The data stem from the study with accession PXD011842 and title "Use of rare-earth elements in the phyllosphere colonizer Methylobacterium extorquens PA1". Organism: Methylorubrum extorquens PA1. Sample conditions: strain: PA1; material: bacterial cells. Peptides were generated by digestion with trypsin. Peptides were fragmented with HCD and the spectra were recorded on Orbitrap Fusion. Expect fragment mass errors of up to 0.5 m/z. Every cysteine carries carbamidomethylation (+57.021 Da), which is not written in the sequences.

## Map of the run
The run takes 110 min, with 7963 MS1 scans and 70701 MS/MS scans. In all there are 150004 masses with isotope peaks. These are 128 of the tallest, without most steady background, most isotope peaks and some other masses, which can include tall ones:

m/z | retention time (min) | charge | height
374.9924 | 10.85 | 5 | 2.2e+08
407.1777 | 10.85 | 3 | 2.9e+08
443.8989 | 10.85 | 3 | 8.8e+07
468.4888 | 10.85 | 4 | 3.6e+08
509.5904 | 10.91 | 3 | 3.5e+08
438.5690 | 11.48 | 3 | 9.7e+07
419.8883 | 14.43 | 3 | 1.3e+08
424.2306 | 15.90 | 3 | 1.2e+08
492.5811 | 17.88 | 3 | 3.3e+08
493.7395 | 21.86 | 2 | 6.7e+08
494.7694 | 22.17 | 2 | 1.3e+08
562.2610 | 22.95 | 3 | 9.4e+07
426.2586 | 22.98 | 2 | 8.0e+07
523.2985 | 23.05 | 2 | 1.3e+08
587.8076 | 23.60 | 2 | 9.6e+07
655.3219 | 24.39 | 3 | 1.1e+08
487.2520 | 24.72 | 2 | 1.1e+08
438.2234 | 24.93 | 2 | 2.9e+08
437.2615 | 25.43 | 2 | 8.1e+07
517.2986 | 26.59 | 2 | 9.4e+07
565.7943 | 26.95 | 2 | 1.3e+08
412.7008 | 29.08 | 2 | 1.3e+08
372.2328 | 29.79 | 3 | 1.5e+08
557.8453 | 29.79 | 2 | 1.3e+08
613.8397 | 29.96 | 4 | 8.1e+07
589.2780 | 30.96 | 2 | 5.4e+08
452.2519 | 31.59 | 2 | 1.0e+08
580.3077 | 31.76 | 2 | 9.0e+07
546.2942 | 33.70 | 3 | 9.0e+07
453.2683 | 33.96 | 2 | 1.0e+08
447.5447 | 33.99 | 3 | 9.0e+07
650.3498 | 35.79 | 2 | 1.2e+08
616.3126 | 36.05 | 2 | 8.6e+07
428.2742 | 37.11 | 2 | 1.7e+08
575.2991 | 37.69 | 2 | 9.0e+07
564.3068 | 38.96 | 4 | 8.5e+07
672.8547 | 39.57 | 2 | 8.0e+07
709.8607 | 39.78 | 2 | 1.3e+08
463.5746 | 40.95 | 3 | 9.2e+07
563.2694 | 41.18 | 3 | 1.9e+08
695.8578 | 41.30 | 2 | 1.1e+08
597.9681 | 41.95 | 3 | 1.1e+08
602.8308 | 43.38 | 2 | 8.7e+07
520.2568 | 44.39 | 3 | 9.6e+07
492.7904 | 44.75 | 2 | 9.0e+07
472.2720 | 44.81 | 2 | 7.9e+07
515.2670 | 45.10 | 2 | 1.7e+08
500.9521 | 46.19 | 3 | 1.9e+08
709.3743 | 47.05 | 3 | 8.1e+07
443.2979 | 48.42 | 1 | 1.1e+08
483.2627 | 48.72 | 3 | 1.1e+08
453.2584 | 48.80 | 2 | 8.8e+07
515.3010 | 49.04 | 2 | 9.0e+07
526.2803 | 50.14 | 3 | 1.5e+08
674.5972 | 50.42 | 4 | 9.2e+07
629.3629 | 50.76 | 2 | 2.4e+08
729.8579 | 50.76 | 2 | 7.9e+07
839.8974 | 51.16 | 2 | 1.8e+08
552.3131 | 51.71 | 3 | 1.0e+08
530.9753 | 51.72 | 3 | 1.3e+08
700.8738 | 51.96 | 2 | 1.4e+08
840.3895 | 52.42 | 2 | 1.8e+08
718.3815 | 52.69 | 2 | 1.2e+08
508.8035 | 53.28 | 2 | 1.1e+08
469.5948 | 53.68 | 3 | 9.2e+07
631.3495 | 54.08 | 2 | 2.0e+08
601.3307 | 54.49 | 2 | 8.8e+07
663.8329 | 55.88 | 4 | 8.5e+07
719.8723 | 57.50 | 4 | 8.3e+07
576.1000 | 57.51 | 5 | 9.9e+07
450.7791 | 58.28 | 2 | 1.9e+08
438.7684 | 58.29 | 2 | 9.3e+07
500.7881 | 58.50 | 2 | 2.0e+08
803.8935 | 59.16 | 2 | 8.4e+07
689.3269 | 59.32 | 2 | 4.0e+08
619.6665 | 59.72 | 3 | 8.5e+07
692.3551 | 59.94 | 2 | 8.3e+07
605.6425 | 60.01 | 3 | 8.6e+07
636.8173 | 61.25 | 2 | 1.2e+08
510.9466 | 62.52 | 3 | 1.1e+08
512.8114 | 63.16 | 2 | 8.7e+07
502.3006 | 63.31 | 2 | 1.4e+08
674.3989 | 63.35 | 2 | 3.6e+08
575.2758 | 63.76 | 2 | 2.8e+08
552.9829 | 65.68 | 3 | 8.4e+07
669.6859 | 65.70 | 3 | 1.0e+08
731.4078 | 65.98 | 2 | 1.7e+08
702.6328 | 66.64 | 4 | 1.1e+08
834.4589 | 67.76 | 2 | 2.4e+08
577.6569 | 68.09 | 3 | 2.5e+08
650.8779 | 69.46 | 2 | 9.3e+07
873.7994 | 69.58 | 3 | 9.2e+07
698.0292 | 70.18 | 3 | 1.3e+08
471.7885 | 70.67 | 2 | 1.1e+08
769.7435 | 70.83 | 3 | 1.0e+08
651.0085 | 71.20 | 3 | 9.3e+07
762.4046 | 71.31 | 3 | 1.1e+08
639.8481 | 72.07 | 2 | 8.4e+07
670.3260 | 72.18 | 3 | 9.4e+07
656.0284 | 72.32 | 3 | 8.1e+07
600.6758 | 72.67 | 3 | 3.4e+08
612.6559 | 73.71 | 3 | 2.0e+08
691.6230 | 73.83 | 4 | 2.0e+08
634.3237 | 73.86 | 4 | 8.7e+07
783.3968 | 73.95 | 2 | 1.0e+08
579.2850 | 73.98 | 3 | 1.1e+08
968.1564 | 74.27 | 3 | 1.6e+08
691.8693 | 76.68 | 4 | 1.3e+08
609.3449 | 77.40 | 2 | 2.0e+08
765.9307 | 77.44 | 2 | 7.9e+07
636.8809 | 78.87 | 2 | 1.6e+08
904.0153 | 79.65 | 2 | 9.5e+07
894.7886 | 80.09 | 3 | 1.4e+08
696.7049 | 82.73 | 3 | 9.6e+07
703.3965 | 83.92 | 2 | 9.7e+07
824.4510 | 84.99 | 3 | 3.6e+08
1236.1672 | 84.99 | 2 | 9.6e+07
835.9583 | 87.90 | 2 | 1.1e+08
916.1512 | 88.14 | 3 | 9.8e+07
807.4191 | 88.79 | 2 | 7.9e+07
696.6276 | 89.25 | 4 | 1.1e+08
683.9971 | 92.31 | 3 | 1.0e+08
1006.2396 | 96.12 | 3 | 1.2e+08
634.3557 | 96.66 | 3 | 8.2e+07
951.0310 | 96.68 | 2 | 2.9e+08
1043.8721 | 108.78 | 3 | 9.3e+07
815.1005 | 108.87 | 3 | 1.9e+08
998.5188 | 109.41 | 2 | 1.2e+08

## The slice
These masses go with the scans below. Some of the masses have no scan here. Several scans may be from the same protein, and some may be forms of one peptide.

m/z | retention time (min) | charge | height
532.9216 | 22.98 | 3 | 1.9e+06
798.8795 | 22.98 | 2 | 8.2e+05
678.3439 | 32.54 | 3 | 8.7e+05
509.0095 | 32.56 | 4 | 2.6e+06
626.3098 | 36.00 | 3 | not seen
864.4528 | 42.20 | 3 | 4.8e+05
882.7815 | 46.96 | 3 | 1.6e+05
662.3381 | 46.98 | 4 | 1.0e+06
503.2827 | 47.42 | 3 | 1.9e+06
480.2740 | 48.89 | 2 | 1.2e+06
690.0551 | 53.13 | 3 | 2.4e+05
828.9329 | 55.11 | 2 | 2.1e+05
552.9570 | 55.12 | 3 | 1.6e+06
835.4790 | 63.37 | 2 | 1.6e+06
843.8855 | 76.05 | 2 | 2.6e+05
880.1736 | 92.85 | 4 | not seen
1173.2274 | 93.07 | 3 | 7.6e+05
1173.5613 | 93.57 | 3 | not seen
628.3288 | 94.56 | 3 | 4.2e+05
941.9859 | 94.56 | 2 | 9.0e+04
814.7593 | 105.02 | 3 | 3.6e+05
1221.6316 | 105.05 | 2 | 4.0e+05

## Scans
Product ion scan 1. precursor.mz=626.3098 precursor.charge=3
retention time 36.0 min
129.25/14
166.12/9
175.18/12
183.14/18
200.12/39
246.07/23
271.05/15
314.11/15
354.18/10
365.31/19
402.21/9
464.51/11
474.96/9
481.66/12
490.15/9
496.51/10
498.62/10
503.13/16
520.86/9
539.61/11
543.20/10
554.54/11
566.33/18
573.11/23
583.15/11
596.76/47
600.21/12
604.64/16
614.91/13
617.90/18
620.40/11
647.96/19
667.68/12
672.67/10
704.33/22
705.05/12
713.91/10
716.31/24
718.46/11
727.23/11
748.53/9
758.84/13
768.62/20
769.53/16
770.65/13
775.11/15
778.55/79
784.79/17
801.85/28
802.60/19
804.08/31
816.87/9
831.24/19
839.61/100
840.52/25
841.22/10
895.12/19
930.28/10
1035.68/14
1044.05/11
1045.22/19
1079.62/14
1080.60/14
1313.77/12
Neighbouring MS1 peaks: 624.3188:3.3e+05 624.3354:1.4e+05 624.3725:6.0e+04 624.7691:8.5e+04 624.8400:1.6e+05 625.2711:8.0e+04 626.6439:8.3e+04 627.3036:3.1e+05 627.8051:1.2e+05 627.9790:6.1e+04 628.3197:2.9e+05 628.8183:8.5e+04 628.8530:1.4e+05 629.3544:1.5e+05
Fragment assignments:
- y16 2+, 839.61
- y17-H2O 3+, 596.76
- b2, 200.12
- y15 2+, 804.08
- y13 2+, 704.33
- y14 2+, 768.62
- y12 2+, 647.96
- y3, 365.31
- b6-NH3, 566.33
- b2-NH3 or y3 2+, 183.14
- y11 2+, 604.64
- b3, 271.05
- y9, 1035.68
- b6, 583.15
- b8, 727.23
Putative peptide: AQAAQISGDRDAAEQAFK [very high]
Source protein: Heme biosynthesis protein HemY (KEC54_03980, A0AAX3WJA2, Methylorubrum extorquens)

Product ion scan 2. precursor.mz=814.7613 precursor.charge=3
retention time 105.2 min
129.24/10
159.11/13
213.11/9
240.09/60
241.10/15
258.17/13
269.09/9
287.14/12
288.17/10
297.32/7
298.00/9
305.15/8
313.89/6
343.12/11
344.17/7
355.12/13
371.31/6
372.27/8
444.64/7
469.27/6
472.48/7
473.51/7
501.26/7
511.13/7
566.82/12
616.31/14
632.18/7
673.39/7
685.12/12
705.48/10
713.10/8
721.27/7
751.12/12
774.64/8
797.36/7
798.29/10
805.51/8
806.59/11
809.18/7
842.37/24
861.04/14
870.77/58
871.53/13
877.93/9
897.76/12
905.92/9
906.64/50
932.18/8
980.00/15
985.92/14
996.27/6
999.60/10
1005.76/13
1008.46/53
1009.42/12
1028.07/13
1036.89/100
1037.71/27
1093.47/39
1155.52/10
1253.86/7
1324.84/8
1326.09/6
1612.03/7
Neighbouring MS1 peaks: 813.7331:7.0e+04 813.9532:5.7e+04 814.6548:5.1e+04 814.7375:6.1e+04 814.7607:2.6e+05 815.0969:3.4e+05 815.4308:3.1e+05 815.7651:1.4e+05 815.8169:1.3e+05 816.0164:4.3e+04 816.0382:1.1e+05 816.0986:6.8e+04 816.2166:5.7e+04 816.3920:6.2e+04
Fragment assignments:
- y20 2+, 1036.89
- b3-H2O, 240.09
- y16 2+, 870.77
- y19 2+, 1008.46
- y21 2+, 1093.47
- y15 2+, 842.37
- y18 2+, 980.00
- y5, 616.31
- b3, 258.17
- b2, 159.11
- y8, 1005.76
- y14 2+, 806.59
- y1-H2O, 129.24
- y17 2+, 905.92
- y11, 1324.84
- y10, 1253.86
- b7, 632.18
- y14, 1612.03
- y14-H2O 2+, 797.36
- b4, 371.31
Putative peptide: GTVIGGFAGATADAFTLFERLEAK [very high]
Source protein: ATP-dependent protease subunit HslV (hslV, A9W0F2, Methylorubrum extorquens)

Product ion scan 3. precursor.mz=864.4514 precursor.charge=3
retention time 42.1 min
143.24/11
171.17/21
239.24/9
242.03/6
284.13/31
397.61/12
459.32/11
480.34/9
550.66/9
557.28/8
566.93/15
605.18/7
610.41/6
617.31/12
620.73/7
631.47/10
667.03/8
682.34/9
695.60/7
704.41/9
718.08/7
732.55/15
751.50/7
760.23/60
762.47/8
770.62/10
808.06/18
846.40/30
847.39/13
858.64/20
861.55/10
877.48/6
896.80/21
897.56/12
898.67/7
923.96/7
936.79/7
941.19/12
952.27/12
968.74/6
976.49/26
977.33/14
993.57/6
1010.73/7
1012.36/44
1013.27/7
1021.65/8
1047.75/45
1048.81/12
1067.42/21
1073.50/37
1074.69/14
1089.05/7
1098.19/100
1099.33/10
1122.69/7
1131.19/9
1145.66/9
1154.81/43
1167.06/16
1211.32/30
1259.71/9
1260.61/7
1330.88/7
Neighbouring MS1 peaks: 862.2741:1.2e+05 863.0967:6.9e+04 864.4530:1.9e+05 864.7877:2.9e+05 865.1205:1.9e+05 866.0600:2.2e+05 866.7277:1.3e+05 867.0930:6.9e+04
Fragment assignments:
- y21 2+, 1098.19
- y7 or b15 2+, 760.23
- y20 2+, 1047.75
- y19 2+, 1012.36
- y22 2+, 1154.81
- y10, 1073.50
- b3, 284.13
- y23 2+, 1211.32
- y9, 976.49
- b21 2+, 1067.42
- b2, 171.17
- precursor-H2O 3+, 858.64
- y23 3+, 808.06
- b23 2+, 1167.06
- b11 2+, 566.93
- y21 3+, 732.55
- y9 iso1, 977.33
- y10 iso1, 1074.69
- b19 2+, 952.27
- y17 2+, 941.19
- y4, 459.32
- y8, 861.55
- b12 2+, 631.47
- y12, 1259.71
- y22-H2O 2+, 1145.66
- b22 2+, 1131.19
- b5-H2O, 480.34
- b13 2+, 667.03
- b14 2+, 695.60
- y21-H2O 2+, 1089.05
- b20-H2O 2+, 993.57
- y2-H2O, 242.03
Putative peptide: AVLLTAAAQRHEAGEPDTATEQALK [very high]
Source protein: Heme biosynthesis protein HemY (KEC54_03980, A0AAX3WJA2, Methylorubrum extorquens)

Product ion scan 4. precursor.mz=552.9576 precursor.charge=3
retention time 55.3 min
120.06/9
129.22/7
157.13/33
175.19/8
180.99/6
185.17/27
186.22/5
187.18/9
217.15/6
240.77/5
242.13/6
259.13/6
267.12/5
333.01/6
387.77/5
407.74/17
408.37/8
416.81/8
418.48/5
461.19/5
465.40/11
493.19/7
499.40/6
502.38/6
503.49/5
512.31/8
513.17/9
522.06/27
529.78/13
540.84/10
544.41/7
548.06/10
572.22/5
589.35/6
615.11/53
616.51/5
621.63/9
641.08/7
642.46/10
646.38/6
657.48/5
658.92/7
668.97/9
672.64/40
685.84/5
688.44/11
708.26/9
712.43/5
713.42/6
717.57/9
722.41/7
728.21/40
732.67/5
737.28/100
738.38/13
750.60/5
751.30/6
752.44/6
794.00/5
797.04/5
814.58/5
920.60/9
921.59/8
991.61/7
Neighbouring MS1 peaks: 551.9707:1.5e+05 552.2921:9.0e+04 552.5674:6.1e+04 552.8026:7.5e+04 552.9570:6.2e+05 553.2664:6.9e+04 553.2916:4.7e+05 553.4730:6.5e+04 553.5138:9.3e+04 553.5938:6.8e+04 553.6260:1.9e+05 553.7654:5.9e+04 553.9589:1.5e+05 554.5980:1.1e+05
Fragment assignments:
- y13 2+, 737.28
- y11 2+ or b6, 615.11
- b7, 728.21
- y12 2+, 672.64
- a2, 157.13
- y9 2+ or b10 2+, 522.06
- b2, 185.17
- y7 2+, 407.74
- y8 2+, 465.40
- y1, 175.19
- y7, 814.58
Putative peptide: ALEDGELDAEAIVRR [high]
Source protein: ATP-dependent protease subunit HslV (hslV, A9W0F2, Methylorubrum extorquens)

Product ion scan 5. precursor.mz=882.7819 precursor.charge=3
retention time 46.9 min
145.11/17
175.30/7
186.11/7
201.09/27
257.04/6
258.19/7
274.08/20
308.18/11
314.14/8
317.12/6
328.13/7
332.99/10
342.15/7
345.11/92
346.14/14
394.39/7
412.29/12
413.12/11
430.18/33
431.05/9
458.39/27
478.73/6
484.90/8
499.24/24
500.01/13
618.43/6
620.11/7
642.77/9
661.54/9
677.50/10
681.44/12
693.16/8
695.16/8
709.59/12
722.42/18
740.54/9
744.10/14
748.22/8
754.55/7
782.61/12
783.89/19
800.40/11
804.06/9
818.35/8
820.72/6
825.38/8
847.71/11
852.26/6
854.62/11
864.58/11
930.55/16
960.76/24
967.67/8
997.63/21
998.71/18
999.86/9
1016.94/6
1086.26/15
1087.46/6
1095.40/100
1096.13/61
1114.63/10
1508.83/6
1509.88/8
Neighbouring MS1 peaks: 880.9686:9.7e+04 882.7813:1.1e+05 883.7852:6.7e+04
Fragment assignments:
- y22 2+, 1095.40
- b4, 345.11
- a5, 430.18
- b5, 458.39
- y9 2+, 499.24
- y19 2+, 960.76
- y9, 997.63
- b3, 274.08
- b2, 145.11
- y22-H2O 2+, 1086.26
- b18 2+, 825.38
- y1, 175.30
- a4, 317.12
- y14, 1508.83
Putative peptide: SGEAIPATPGTGVPIETAPPPAGEHHR [high]
Source protein: Uncharacterized protein (KEC54_09765, A0AAX3WJP9, Methylorubrum extorquens)

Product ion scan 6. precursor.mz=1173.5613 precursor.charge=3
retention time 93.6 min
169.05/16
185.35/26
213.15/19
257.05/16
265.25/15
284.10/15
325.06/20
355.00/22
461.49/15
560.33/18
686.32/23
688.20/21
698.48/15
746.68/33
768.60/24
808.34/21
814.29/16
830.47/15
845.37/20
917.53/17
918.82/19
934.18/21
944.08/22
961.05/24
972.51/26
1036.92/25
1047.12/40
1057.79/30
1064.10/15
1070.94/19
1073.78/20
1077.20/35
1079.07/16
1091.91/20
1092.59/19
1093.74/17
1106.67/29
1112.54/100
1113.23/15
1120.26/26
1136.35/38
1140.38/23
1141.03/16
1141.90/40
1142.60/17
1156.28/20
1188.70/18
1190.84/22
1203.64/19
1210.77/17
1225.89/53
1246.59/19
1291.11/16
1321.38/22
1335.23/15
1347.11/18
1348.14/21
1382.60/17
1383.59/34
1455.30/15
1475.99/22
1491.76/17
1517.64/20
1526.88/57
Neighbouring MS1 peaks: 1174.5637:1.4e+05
Fragment assignments: nothing assigned
Putative peptide: not identified

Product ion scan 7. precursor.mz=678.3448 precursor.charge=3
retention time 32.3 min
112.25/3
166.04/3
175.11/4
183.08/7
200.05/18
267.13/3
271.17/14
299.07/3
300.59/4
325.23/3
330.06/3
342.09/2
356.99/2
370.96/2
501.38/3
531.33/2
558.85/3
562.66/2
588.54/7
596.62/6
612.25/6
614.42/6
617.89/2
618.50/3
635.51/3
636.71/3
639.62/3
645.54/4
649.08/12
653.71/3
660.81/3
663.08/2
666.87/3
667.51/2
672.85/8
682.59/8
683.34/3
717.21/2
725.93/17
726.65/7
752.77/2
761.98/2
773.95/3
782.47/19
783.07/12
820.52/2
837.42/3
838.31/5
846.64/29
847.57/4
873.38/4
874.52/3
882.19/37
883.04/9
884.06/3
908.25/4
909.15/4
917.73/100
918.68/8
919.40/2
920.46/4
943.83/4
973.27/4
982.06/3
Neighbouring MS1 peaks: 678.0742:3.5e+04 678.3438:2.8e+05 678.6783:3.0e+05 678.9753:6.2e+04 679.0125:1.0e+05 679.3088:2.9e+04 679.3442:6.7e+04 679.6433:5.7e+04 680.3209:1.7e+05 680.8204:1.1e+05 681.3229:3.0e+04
Compared with scan 1, this peptide measures about 156.11 Da heavier. Recurring here: scan 1's b2 and b3. Moved by the same mass, divided by the ion's charge: scan 1's y12 2+ to 725.93 (y13 2+ here), y13 2+ to 782.47 (y14 2+ here), y14 2+ to 846.64 (y15 2+ here), y15 2+ to 882.19 (y16 2+ here), y16 2+ to 917.73 (y17 2+ here).
Fragment assignments:
- y17 2+, 917.73
- y16 2+, 882.19
- y15 2+, 846.64
- y14 2+, 782.47
- b2, 200.05
- y13 2+, 725.93
- b3, 271.17
- b2-NH3, 183.08
- y1, 175.11
- y8, 920.46
- b4, 342.09
Putative peptide: AQAAQISGDRDAAEQAFKR [very high]
Source protein: Heme biosynthesis protein HemY (KEC54_03980, A0AAX3WJA2, Methylorubrum extorquens)

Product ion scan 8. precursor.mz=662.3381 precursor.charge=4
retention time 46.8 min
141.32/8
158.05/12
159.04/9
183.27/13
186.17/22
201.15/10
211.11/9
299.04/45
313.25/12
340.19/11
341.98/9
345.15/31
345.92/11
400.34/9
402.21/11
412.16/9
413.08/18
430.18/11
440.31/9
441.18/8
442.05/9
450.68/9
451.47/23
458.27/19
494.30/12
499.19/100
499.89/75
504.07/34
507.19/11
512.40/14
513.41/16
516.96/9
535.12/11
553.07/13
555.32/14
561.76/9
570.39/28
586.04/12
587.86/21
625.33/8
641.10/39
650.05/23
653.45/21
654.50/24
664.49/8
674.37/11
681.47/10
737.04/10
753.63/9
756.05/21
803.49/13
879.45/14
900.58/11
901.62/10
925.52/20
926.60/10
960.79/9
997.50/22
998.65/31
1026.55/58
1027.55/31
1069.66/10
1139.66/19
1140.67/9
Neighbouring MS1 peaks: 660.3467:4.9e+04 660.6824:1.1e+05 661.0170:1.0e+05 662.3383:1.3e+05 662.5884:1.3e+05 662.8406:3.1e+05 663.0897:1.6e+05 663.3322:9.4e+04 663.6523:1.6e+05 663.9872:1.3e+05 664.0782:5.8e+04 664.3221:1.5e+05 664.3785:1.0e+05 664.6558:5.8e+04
The same neutral mass as scan 5, in a different charge state and at about the same time. The peaks in common include that scan's b4, b5, y9, y9 2+ and y19 2+.
Fragment assignments:
- y9 2+, 499.19
- y19 3+, 641.10
- y14 3+, 504.07
- b4, 345.15
- y12 2+, 650.05
- y9, 997.50
- b5, 458.27
- b6, 555.32
- y7, 803.49
- y8, 900.58
- y7 2+, 402.21
- y19 2+, 960.79
- b5-H2O, 440.31
Putative peptide: SGEAIPATPGTGVPIETAPPPAGEHHR [high]
Source protein: Uncharacterized protein (KEC54_09765, A0AAX3WJP9, Methylorubrum extorquens)

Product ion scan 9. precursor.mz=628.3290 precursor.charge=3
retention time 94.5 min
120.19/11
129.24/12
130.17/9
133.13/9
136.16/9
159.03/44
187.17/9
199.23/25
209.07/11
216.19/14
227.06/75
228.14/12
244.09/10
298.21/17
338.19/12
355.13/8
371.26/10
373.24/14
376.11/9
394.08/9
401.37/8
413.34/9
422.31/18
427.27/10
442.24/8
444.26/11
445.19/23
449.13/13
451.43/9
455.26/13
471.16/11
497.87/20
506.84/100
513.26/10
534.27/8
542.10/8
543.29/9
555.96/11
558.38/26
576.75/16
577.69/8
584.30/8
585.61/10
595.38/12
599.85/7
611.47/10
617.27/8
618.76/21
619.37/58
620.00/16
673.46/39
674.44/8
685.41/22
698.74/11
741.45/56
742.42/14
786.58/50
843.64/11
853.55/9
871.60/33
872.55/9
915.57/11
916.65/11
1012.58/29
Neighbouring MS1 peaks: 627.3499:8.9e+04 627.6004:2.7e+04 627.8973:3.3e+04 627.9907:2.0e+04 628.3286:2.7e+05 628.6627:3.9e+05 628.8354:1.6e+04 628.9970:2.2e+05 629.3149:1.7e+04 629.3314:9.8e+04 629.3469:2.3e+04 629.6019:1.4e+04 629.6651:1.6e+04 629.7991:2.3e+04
Fragment assignments:
- y9 2+, 506.84
- y2, 227.06
- y11-H2O 2+, 619.37
- y7, 786.58
- Imm-W, 159.03
- y6, 673.46
- b8, 871.60
- y9, 1012.58
- y5, 558.38
- b2-NH3, 199.23
- y4, 445.19
- b7, 685.41
- y3, 298.21
- b2, 216.19
- y8, 915.57
- Imm-F, 120.19
- y2-H2O, 209.07
- b4, 444.26
- b6-NH3, 611.47
- b8-H2O, 853.55
- b8 iso1, 872.55
- y6 iso1, 674.44
- y10 2+, 599.85
Putative peptide: SKLDLAGWPEIDIFAHA [very high]
Source protein: Ribonuclease D (KEC54_14155, A0AAX3W990, Methylorubrum extorquens)

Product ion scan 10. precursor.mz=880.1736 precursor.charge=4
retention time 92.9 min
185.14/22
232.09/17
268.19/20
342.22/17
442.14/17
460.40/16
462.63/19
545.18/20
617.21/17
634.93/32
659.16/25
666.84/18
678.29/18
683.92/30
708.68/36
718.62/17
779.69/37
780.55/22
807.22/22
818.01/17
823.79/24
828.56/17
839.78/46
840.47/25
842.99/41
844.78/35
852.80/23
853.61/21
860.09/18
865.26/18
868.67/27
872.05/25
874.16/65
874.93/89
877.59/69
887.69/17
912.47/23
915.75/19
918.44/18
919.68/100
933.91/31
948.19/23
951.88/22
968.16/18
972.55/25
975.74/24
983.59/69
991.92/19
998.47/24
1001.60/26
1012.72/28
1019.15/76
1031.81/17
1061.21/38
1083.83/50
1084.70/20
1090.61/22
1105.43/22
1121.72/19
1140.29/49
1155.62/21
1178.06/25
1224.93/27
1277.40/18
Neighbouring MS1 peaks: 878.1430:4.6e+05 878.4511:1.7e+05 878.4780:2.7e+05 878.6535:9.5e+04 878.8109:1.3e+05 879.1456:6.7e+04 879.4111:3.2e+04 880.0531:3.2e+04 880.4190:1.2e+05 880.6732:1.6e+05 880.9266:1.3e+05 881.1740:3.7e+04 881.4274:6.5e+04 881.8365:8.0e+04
Fragment assignments:
- y16 2+, 919.68
- y18 2+, 1019.15
- y17 2+, 983.59
- y19 2+, 1083.83
- y20 2+, 1140.29
- y22 2+, 1224.93
- b2, 185.14
- y3, 460.40
Putative peptide: LAPSVTWANEAVLEAQCADGEWSAATETVERR [high]
Source protein: Heme biosynthesis protein HemY (KEC54_03980, A0AAX3WJA2, Methylorubrum extorquens)

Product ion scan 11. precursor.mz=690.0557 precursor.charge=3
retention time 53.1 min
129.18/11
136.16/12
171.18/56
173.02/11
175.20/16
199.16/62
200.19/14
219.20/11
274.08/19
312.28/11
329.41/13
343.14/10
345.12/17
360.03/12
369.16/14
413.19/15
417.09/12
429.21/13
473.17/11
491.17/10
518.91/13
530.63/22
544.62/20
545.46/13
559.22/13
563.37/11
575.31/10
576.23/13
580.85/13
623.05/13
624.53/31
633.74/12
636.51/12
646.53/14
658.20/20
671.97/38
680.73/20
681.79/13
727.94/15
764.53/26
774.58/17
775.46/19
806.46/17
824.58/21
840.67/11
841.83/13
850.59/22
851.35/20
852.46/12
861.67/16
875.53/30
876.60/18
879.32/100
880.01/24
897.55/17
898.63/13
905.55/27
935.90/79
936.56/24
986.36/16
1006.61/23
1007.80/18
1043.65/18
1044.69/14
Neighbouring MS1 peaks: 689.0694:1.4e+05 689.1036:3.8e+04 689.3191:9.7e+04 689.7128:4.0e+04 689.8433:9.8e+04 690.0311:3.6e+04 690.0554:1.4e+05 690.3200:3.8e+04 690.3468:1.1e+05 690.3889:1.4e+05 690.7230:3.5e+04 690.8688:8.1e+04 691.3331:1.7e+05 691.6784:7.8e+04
Fragment assignments:
- y18 2+, 879.32
- y19 2+, 935.90
- b2, 199.16
- a2, 171.18
- y13 2+, 671.97
- y15 2+, 764.53
- y17 2+, 850.59
- y10, 1043.65
- y1, 175.20
- y10 iso1, 1044.69
- b4, 369.16
- y3, 360.03
- y4, 417.09
- b3, 312.28
- y14 3+, 491.17
Putative peptide: VVIGGDGQVSLGQTIVKGNAR [very high]
Source protein: ATP-dependent protease subunit HslV (hslV, A9W0F2, Methylorubrum extorquens)

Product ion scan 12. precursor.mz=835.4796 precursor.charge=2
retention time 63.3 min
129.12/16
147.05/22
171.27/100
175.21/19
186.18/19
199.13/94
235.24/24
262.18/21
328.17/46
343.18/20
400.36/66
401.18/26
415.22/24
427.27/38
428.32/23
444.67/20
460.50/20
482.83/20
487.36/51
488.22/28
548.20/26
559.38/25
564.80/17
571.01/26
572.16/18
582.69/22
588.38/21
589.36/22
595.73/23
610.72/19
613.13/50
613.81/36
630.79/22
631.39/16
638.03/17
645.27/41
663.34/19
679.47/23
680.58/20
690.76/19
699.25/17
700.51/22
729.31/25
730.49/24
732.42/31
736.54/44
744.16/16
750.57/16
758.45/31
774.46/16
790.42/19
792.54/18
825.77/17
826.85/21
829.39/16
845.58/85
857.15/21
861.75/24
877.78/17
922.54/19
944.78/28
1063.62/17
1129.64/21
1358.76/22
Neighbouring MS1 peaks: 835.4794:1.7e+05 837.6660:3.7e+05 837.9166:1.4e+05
Against scan 11, this peptide measures about 398.20 Da lighter. The peaks in common include that scan's b2. Moved by the same mass, divided by the ion's charge: that scan's y10 to 645.27 (y6 here), y19 2+ to 736.54 (y15 2+ here).
Fragment assignments:
- a2, 171.27
- b2, 199.13
- y8, 845.58
- y15 2+, 736.54
- y6, 645.27
- y7, 758.45
- y9, 944.78
- y1, 147.05
- y14, 1358.76
- y11, 1129.64
- y5, 588.38
- y4, 460.50
- y1-H2O, 129.12
Putative peptide: VVIGGDGQVSLGQTIVK [very high]
Source protein: ATP-dependent protease subunit HslV (hslV, A9W0F2, Methylorubrum extorquens)

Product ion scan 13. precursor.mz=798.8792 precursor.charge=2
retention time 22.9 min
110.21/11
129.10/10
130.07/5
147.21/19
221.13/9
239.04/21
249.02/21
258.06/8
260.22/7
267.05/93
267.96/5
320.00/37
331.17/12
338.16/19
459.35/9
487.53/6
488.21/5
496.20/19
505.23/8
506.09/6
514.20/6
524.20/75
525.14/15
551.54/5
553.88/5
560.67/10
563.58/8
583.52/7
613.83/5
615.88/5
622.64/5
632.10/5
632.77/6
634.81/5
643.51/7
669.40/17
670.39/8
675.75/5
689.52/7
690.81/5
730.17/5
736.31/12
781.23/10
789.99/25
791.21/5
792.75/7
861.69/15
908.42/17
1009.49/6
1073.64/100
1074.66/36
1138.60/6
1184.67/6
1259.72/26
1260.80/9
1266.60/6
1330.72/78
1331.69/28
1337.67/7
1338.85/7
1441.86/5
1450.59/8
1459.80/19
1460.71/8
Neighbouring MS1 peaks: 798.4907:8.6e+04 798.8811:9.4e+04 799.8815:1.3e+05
Against scan 3, the neutral mass is about 994.59 Da lighter. The peaks in common include that scan's y4, y8, y10 and y12. Moved by the same mass, divided by the ion's charge: that scan's b23 2+ to 669.40 (b13 2+ here).
Fragment assignments:
- y10, 1073.64
- b2, 267.05
- y13, 1330.72
- b5, 524.20
- y10 iso1, 1074.66
- y13 iso1, 1331.69
- y12, 1259.72
- precursor-H2O 2+, 789.99
- a2, 239.04
- b2-H2O, 249.02
- a5, 496.20
- y14, 1459.80
- y1, 147.21
- b3, 338.16
- b13 2+, 669.40
- b9, 908.42
- y8, 861.69
- b5 iso1, 525.14
- y3, 331.17
- b7, 736.31
- y1-H2O, 129.10
- y4, 459.35
- y12 iso1, 1260.80
- b10 2+, 505.23
- b14, 1450.59
- y14 iso1, 1460.71
- b13, 1337.67
- y2, 260.22
- b13 iso1, 1338.85
- y6, 689.52
- b11, 1138.60
- b10, 1009.49
- y11-H2O, 1184.67
- b12, 1266.60
- y14-H2O, 1441.86
Putative peptide: HEAGEPDTATEQALK [very high]
Source protein: Heme biosynthesis protein HemY (KEC54_03980, A0AAX3WJA2, Methylorubrum extorquens)

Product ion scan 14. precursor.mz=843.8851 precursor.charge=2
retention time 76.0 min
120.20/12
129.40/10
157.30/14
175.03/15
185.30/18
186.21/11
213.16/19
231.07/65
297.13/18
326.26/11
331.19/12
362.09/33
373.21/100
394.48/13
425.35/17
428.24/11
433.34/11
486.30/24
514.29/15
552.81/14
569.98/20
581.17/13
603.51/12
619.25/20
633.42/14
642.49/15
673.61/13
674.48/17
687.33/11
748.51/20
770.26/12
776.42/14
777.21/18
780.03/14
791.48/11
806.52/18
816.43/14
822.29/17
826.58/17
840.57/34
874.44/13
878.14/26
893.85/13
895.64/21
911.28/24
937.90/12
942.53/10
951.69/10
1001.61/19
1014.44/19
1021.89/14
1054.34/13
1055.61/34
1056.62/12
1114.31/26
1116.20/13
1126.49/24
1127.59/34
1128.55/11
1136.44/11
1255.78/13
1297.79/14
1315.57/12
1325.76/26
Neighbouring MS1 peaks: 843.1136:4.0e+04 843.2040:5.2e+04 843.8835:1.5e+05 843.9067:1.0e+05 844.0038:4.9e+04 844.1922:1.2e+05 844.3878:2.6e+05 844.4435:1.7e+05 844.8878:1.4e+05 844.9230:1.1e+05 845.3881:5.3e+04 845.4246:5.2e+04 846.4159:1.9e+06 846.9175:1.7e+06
Fragment assignments:
- y3, 373.21
- b2, 231.07
- y8, 1055.61
- b3, 362.09
- y11, 1325.76
- y4, 486.30
- y9, 1126.49
- y7, 895.64
- y6, 748.51
- b2-H2O, 213.16
- y1, 175.03
- y5, 633.42
- b9, 1054.34
- y8 iso1, 1056.62
- Imm-F, 120.20
- b4, 433.34
Putative peptide: TEMAQACFDFLPTR [very high]
Source protein: Ribonuclease D (KEC54_14155, A0AAX3W990, Methylorubrum extorquens)

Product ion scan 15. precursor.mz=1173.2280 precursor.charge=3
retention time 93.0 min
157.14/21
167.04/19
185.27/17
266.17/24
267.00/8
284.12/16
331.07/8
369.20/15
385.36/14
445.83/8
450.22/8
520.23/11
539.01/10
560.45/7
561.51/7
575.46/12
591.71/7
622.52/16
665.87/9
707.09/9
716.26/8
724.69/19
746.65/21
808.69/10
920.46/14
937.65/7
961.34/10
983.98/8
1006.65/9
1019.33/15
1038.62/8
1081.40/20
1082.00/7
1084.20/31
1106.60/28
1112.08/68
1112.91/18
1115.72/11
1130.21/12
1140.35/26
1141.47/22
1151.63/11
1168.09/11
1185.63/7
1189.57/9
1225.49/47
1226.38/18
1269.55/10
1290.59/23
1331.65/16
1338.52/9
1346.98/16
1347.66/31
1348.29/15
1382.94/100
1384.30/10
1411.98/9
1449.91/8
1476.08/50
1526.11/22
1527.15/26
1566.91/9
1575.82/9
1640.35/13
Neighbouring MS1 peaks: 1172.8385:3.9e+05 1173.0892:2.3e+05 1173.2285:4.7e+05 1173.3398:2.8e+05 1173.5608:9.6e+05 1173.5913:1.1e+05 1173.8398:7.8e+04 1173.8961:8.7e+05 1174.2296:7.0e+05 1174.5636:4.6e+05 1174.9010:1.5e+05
Fragment assignments:
- y30 3+, 1112.08
- y22 2+, 1225.49
- y20 2+ or b11, 1140.35
- y27 2+, 1526.11
- y13 2+, 746.65
- a2 or y1-H2O, 157.14
- b2-H2O, 167.04
- b2 or b4 2+, 185.27
- y24 2+, 1346.98
- b4, 369.20
- y18 2+, 1019.33
- y8, 961.34
- y21 2+, 1189.57
- y2 or y5 2+, 331.07
- y7 2+, 445.83
- b5-H2O, 450.22
- y10 2+, 560.45
Putative peptide: LAPSVTWANEAVLEAQCADGEWSAATETVERR [high]
Source protein: Heme biosynthesis protein HemY (KEC54_03980, A0AAX3WJA2, Methylorubrum extorquens)

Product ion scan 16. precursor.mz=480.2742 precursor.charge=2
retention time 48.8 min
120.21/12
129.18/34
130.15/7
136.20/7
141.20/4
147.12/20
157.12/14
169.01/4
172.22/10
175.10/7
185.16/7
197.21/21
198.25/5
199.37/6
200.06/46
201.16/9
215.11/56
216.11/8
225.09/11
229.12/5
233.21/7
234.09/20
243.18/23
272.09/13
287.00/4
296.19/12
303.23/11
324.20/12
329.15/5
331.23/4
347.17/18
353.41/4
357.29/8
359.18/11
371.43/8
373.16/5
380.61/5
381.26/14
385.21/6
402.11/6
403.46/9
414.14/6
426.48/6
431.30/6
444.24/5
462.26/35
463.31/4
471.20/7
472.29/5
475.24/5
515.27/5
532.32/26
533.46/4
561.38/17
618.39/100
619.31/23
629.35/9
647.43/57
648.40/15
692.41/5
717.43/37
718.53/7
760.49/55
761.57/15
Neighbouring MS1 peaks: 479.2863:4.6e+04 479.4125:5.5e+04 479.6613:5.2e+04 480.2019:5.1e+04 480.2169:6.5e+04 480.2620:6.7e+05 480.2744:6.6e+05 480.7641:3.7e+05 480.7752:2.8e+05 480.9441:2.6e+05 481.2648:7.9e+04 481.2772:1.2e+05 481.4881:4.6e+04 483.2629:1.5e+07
Fragment assignments:
- y6, 618.39
- a2, 215.11
- y7, 717.43
- y4, 462.26
- y1-H2O, 129.18
- y6 iso1, 619.31
- b2, 243.18
- y1, 147.12
- y2, 234.09
- y3, 347.17
- y5, 561.38
- b4-H2O, 381.26
- b3-H2O, 324.20
- y7 2+, 359.18
- b2-H2O, 225.09
- y7 iso1, 718.53
- y3-H2O, 329.15
- y4-H2O, 444.24
- y4 iso1, 463.31
Putative peptide: ELVGVDLSK [very high]
Source protein: Ribonuclease D (KEC54_14155, A0AAX3W990, Methylorubrum extorquens)

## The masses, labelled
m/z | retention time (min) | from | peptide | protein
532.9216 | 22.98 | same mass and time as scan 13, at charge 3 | HEAGEPDTATEQALK | Heme biosynthesis protein HemY (A0AAX3WJA2)
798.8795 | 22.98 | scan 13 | HEAGEPDTATEQALK | Heme biosynthesis protein HemY (A0AAX3WJA2)
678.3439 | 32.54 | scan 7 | AQAAQISGDRDAAEQAFKR | Heme biosynthesis protein HemY (A0AAX3WJA2)
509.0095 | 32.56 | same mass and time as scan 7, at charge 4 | AQAAQISGDRDAAEQAFKR | Heme biosynthesis protein HemY (A0AAX3WJA2)
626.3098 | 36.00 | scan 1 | AQAAQISGDRDAAEQAFK | Heme biosynthesis protein HemY (A0AAX3WJA2)
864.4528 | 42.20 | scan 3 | AVLLTAAAQRHEAGEPDTATEQALK | Heme biosynthesis protein HemY (A0AAX3WJA2)
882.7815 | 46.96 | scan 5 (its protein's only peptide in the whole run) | SGEAIPATPGTGVPIETAPPPAGEHHR | Uncharacterized protein (A0AAX3WJP9) (rests on one peptide)
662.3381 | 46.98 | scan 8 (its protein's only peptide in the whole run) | SGEAIPATPGTGVPIETAPPPAGEHHR | Uncharacterized protein (A0AAX3WJP9) (rests on one peptide)
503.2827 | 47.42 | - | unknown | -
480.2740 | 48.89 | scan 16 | ELVGVDLSK | Ribonuclease D (A0AAX3W990)
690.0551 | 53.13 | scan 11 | VVIGGDGQVSLGQTIVKGNAR | hslV
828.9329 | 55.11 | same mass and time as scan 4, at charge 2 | ALEDGELDAEAIVRR | hslV
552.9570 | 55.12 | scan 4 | ALEDGELDAEAIVRR | hslV
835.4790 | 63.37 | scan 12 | VVIGGDGQVSLGQTIVK | hslV
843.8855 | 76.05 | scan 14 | TEMAQACFDFLPTR | Ribonuclease D (A0AAX3W990)
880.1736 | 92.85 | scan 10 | LAPSVTWANEAVLEAQCADGEWSAATETVERR | Heme biosynthesis protein HemY (A0AAX3WJA2)
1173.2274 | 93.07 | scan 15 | LAPSVTWANEAVLEAQCADGEWSAATETVERR | Heme biosynthesis protein HemY (A0AAX3WJA2)
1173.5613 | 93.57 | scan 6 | unknown | -
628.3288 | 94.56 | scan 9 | SKLDLAGWPEIDIFAHA | Ribonuclease D (A0AAX3W990)
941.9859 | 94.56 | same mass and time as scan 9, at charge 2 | SKLDLAGWPEIDIFAHA | Ribonuclease D (A0AAX3W990)
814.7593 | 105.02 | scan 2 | GTVIGGFAGATADAFTLFERLEAK | hslV
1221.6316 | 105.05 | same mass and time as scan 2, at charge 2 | GTVIGGFAGATADAFTLFERLEAK | hslV

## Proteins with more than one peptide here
- Scans 1, 3, 7, 10, 13 and 15: 5 peptides of Heme biosynthesis protein HemY (KEC54_03980, A0AAX3WJA2, Methylorubrum extorquens). These scans cover residues 125-143, 181-212 and 228-252 of its 511 residues.
- Scans 2, 4, 11 and 12: 4 peptides of ATP-dependent protease subunit HslV (hslV, A9W0F2, Methylorubrum extorquens). These scans cover residues 25-45, 53-76 and 148-162 of its 186 residues.
- Scans 9, 14 and 16: 3 peptides of Ribonuclease D (KEC54_14155, A0AAX3W990, Methylorubrum extorquens). These scans cover residues 127-135 and 179-209 of its 209 residues.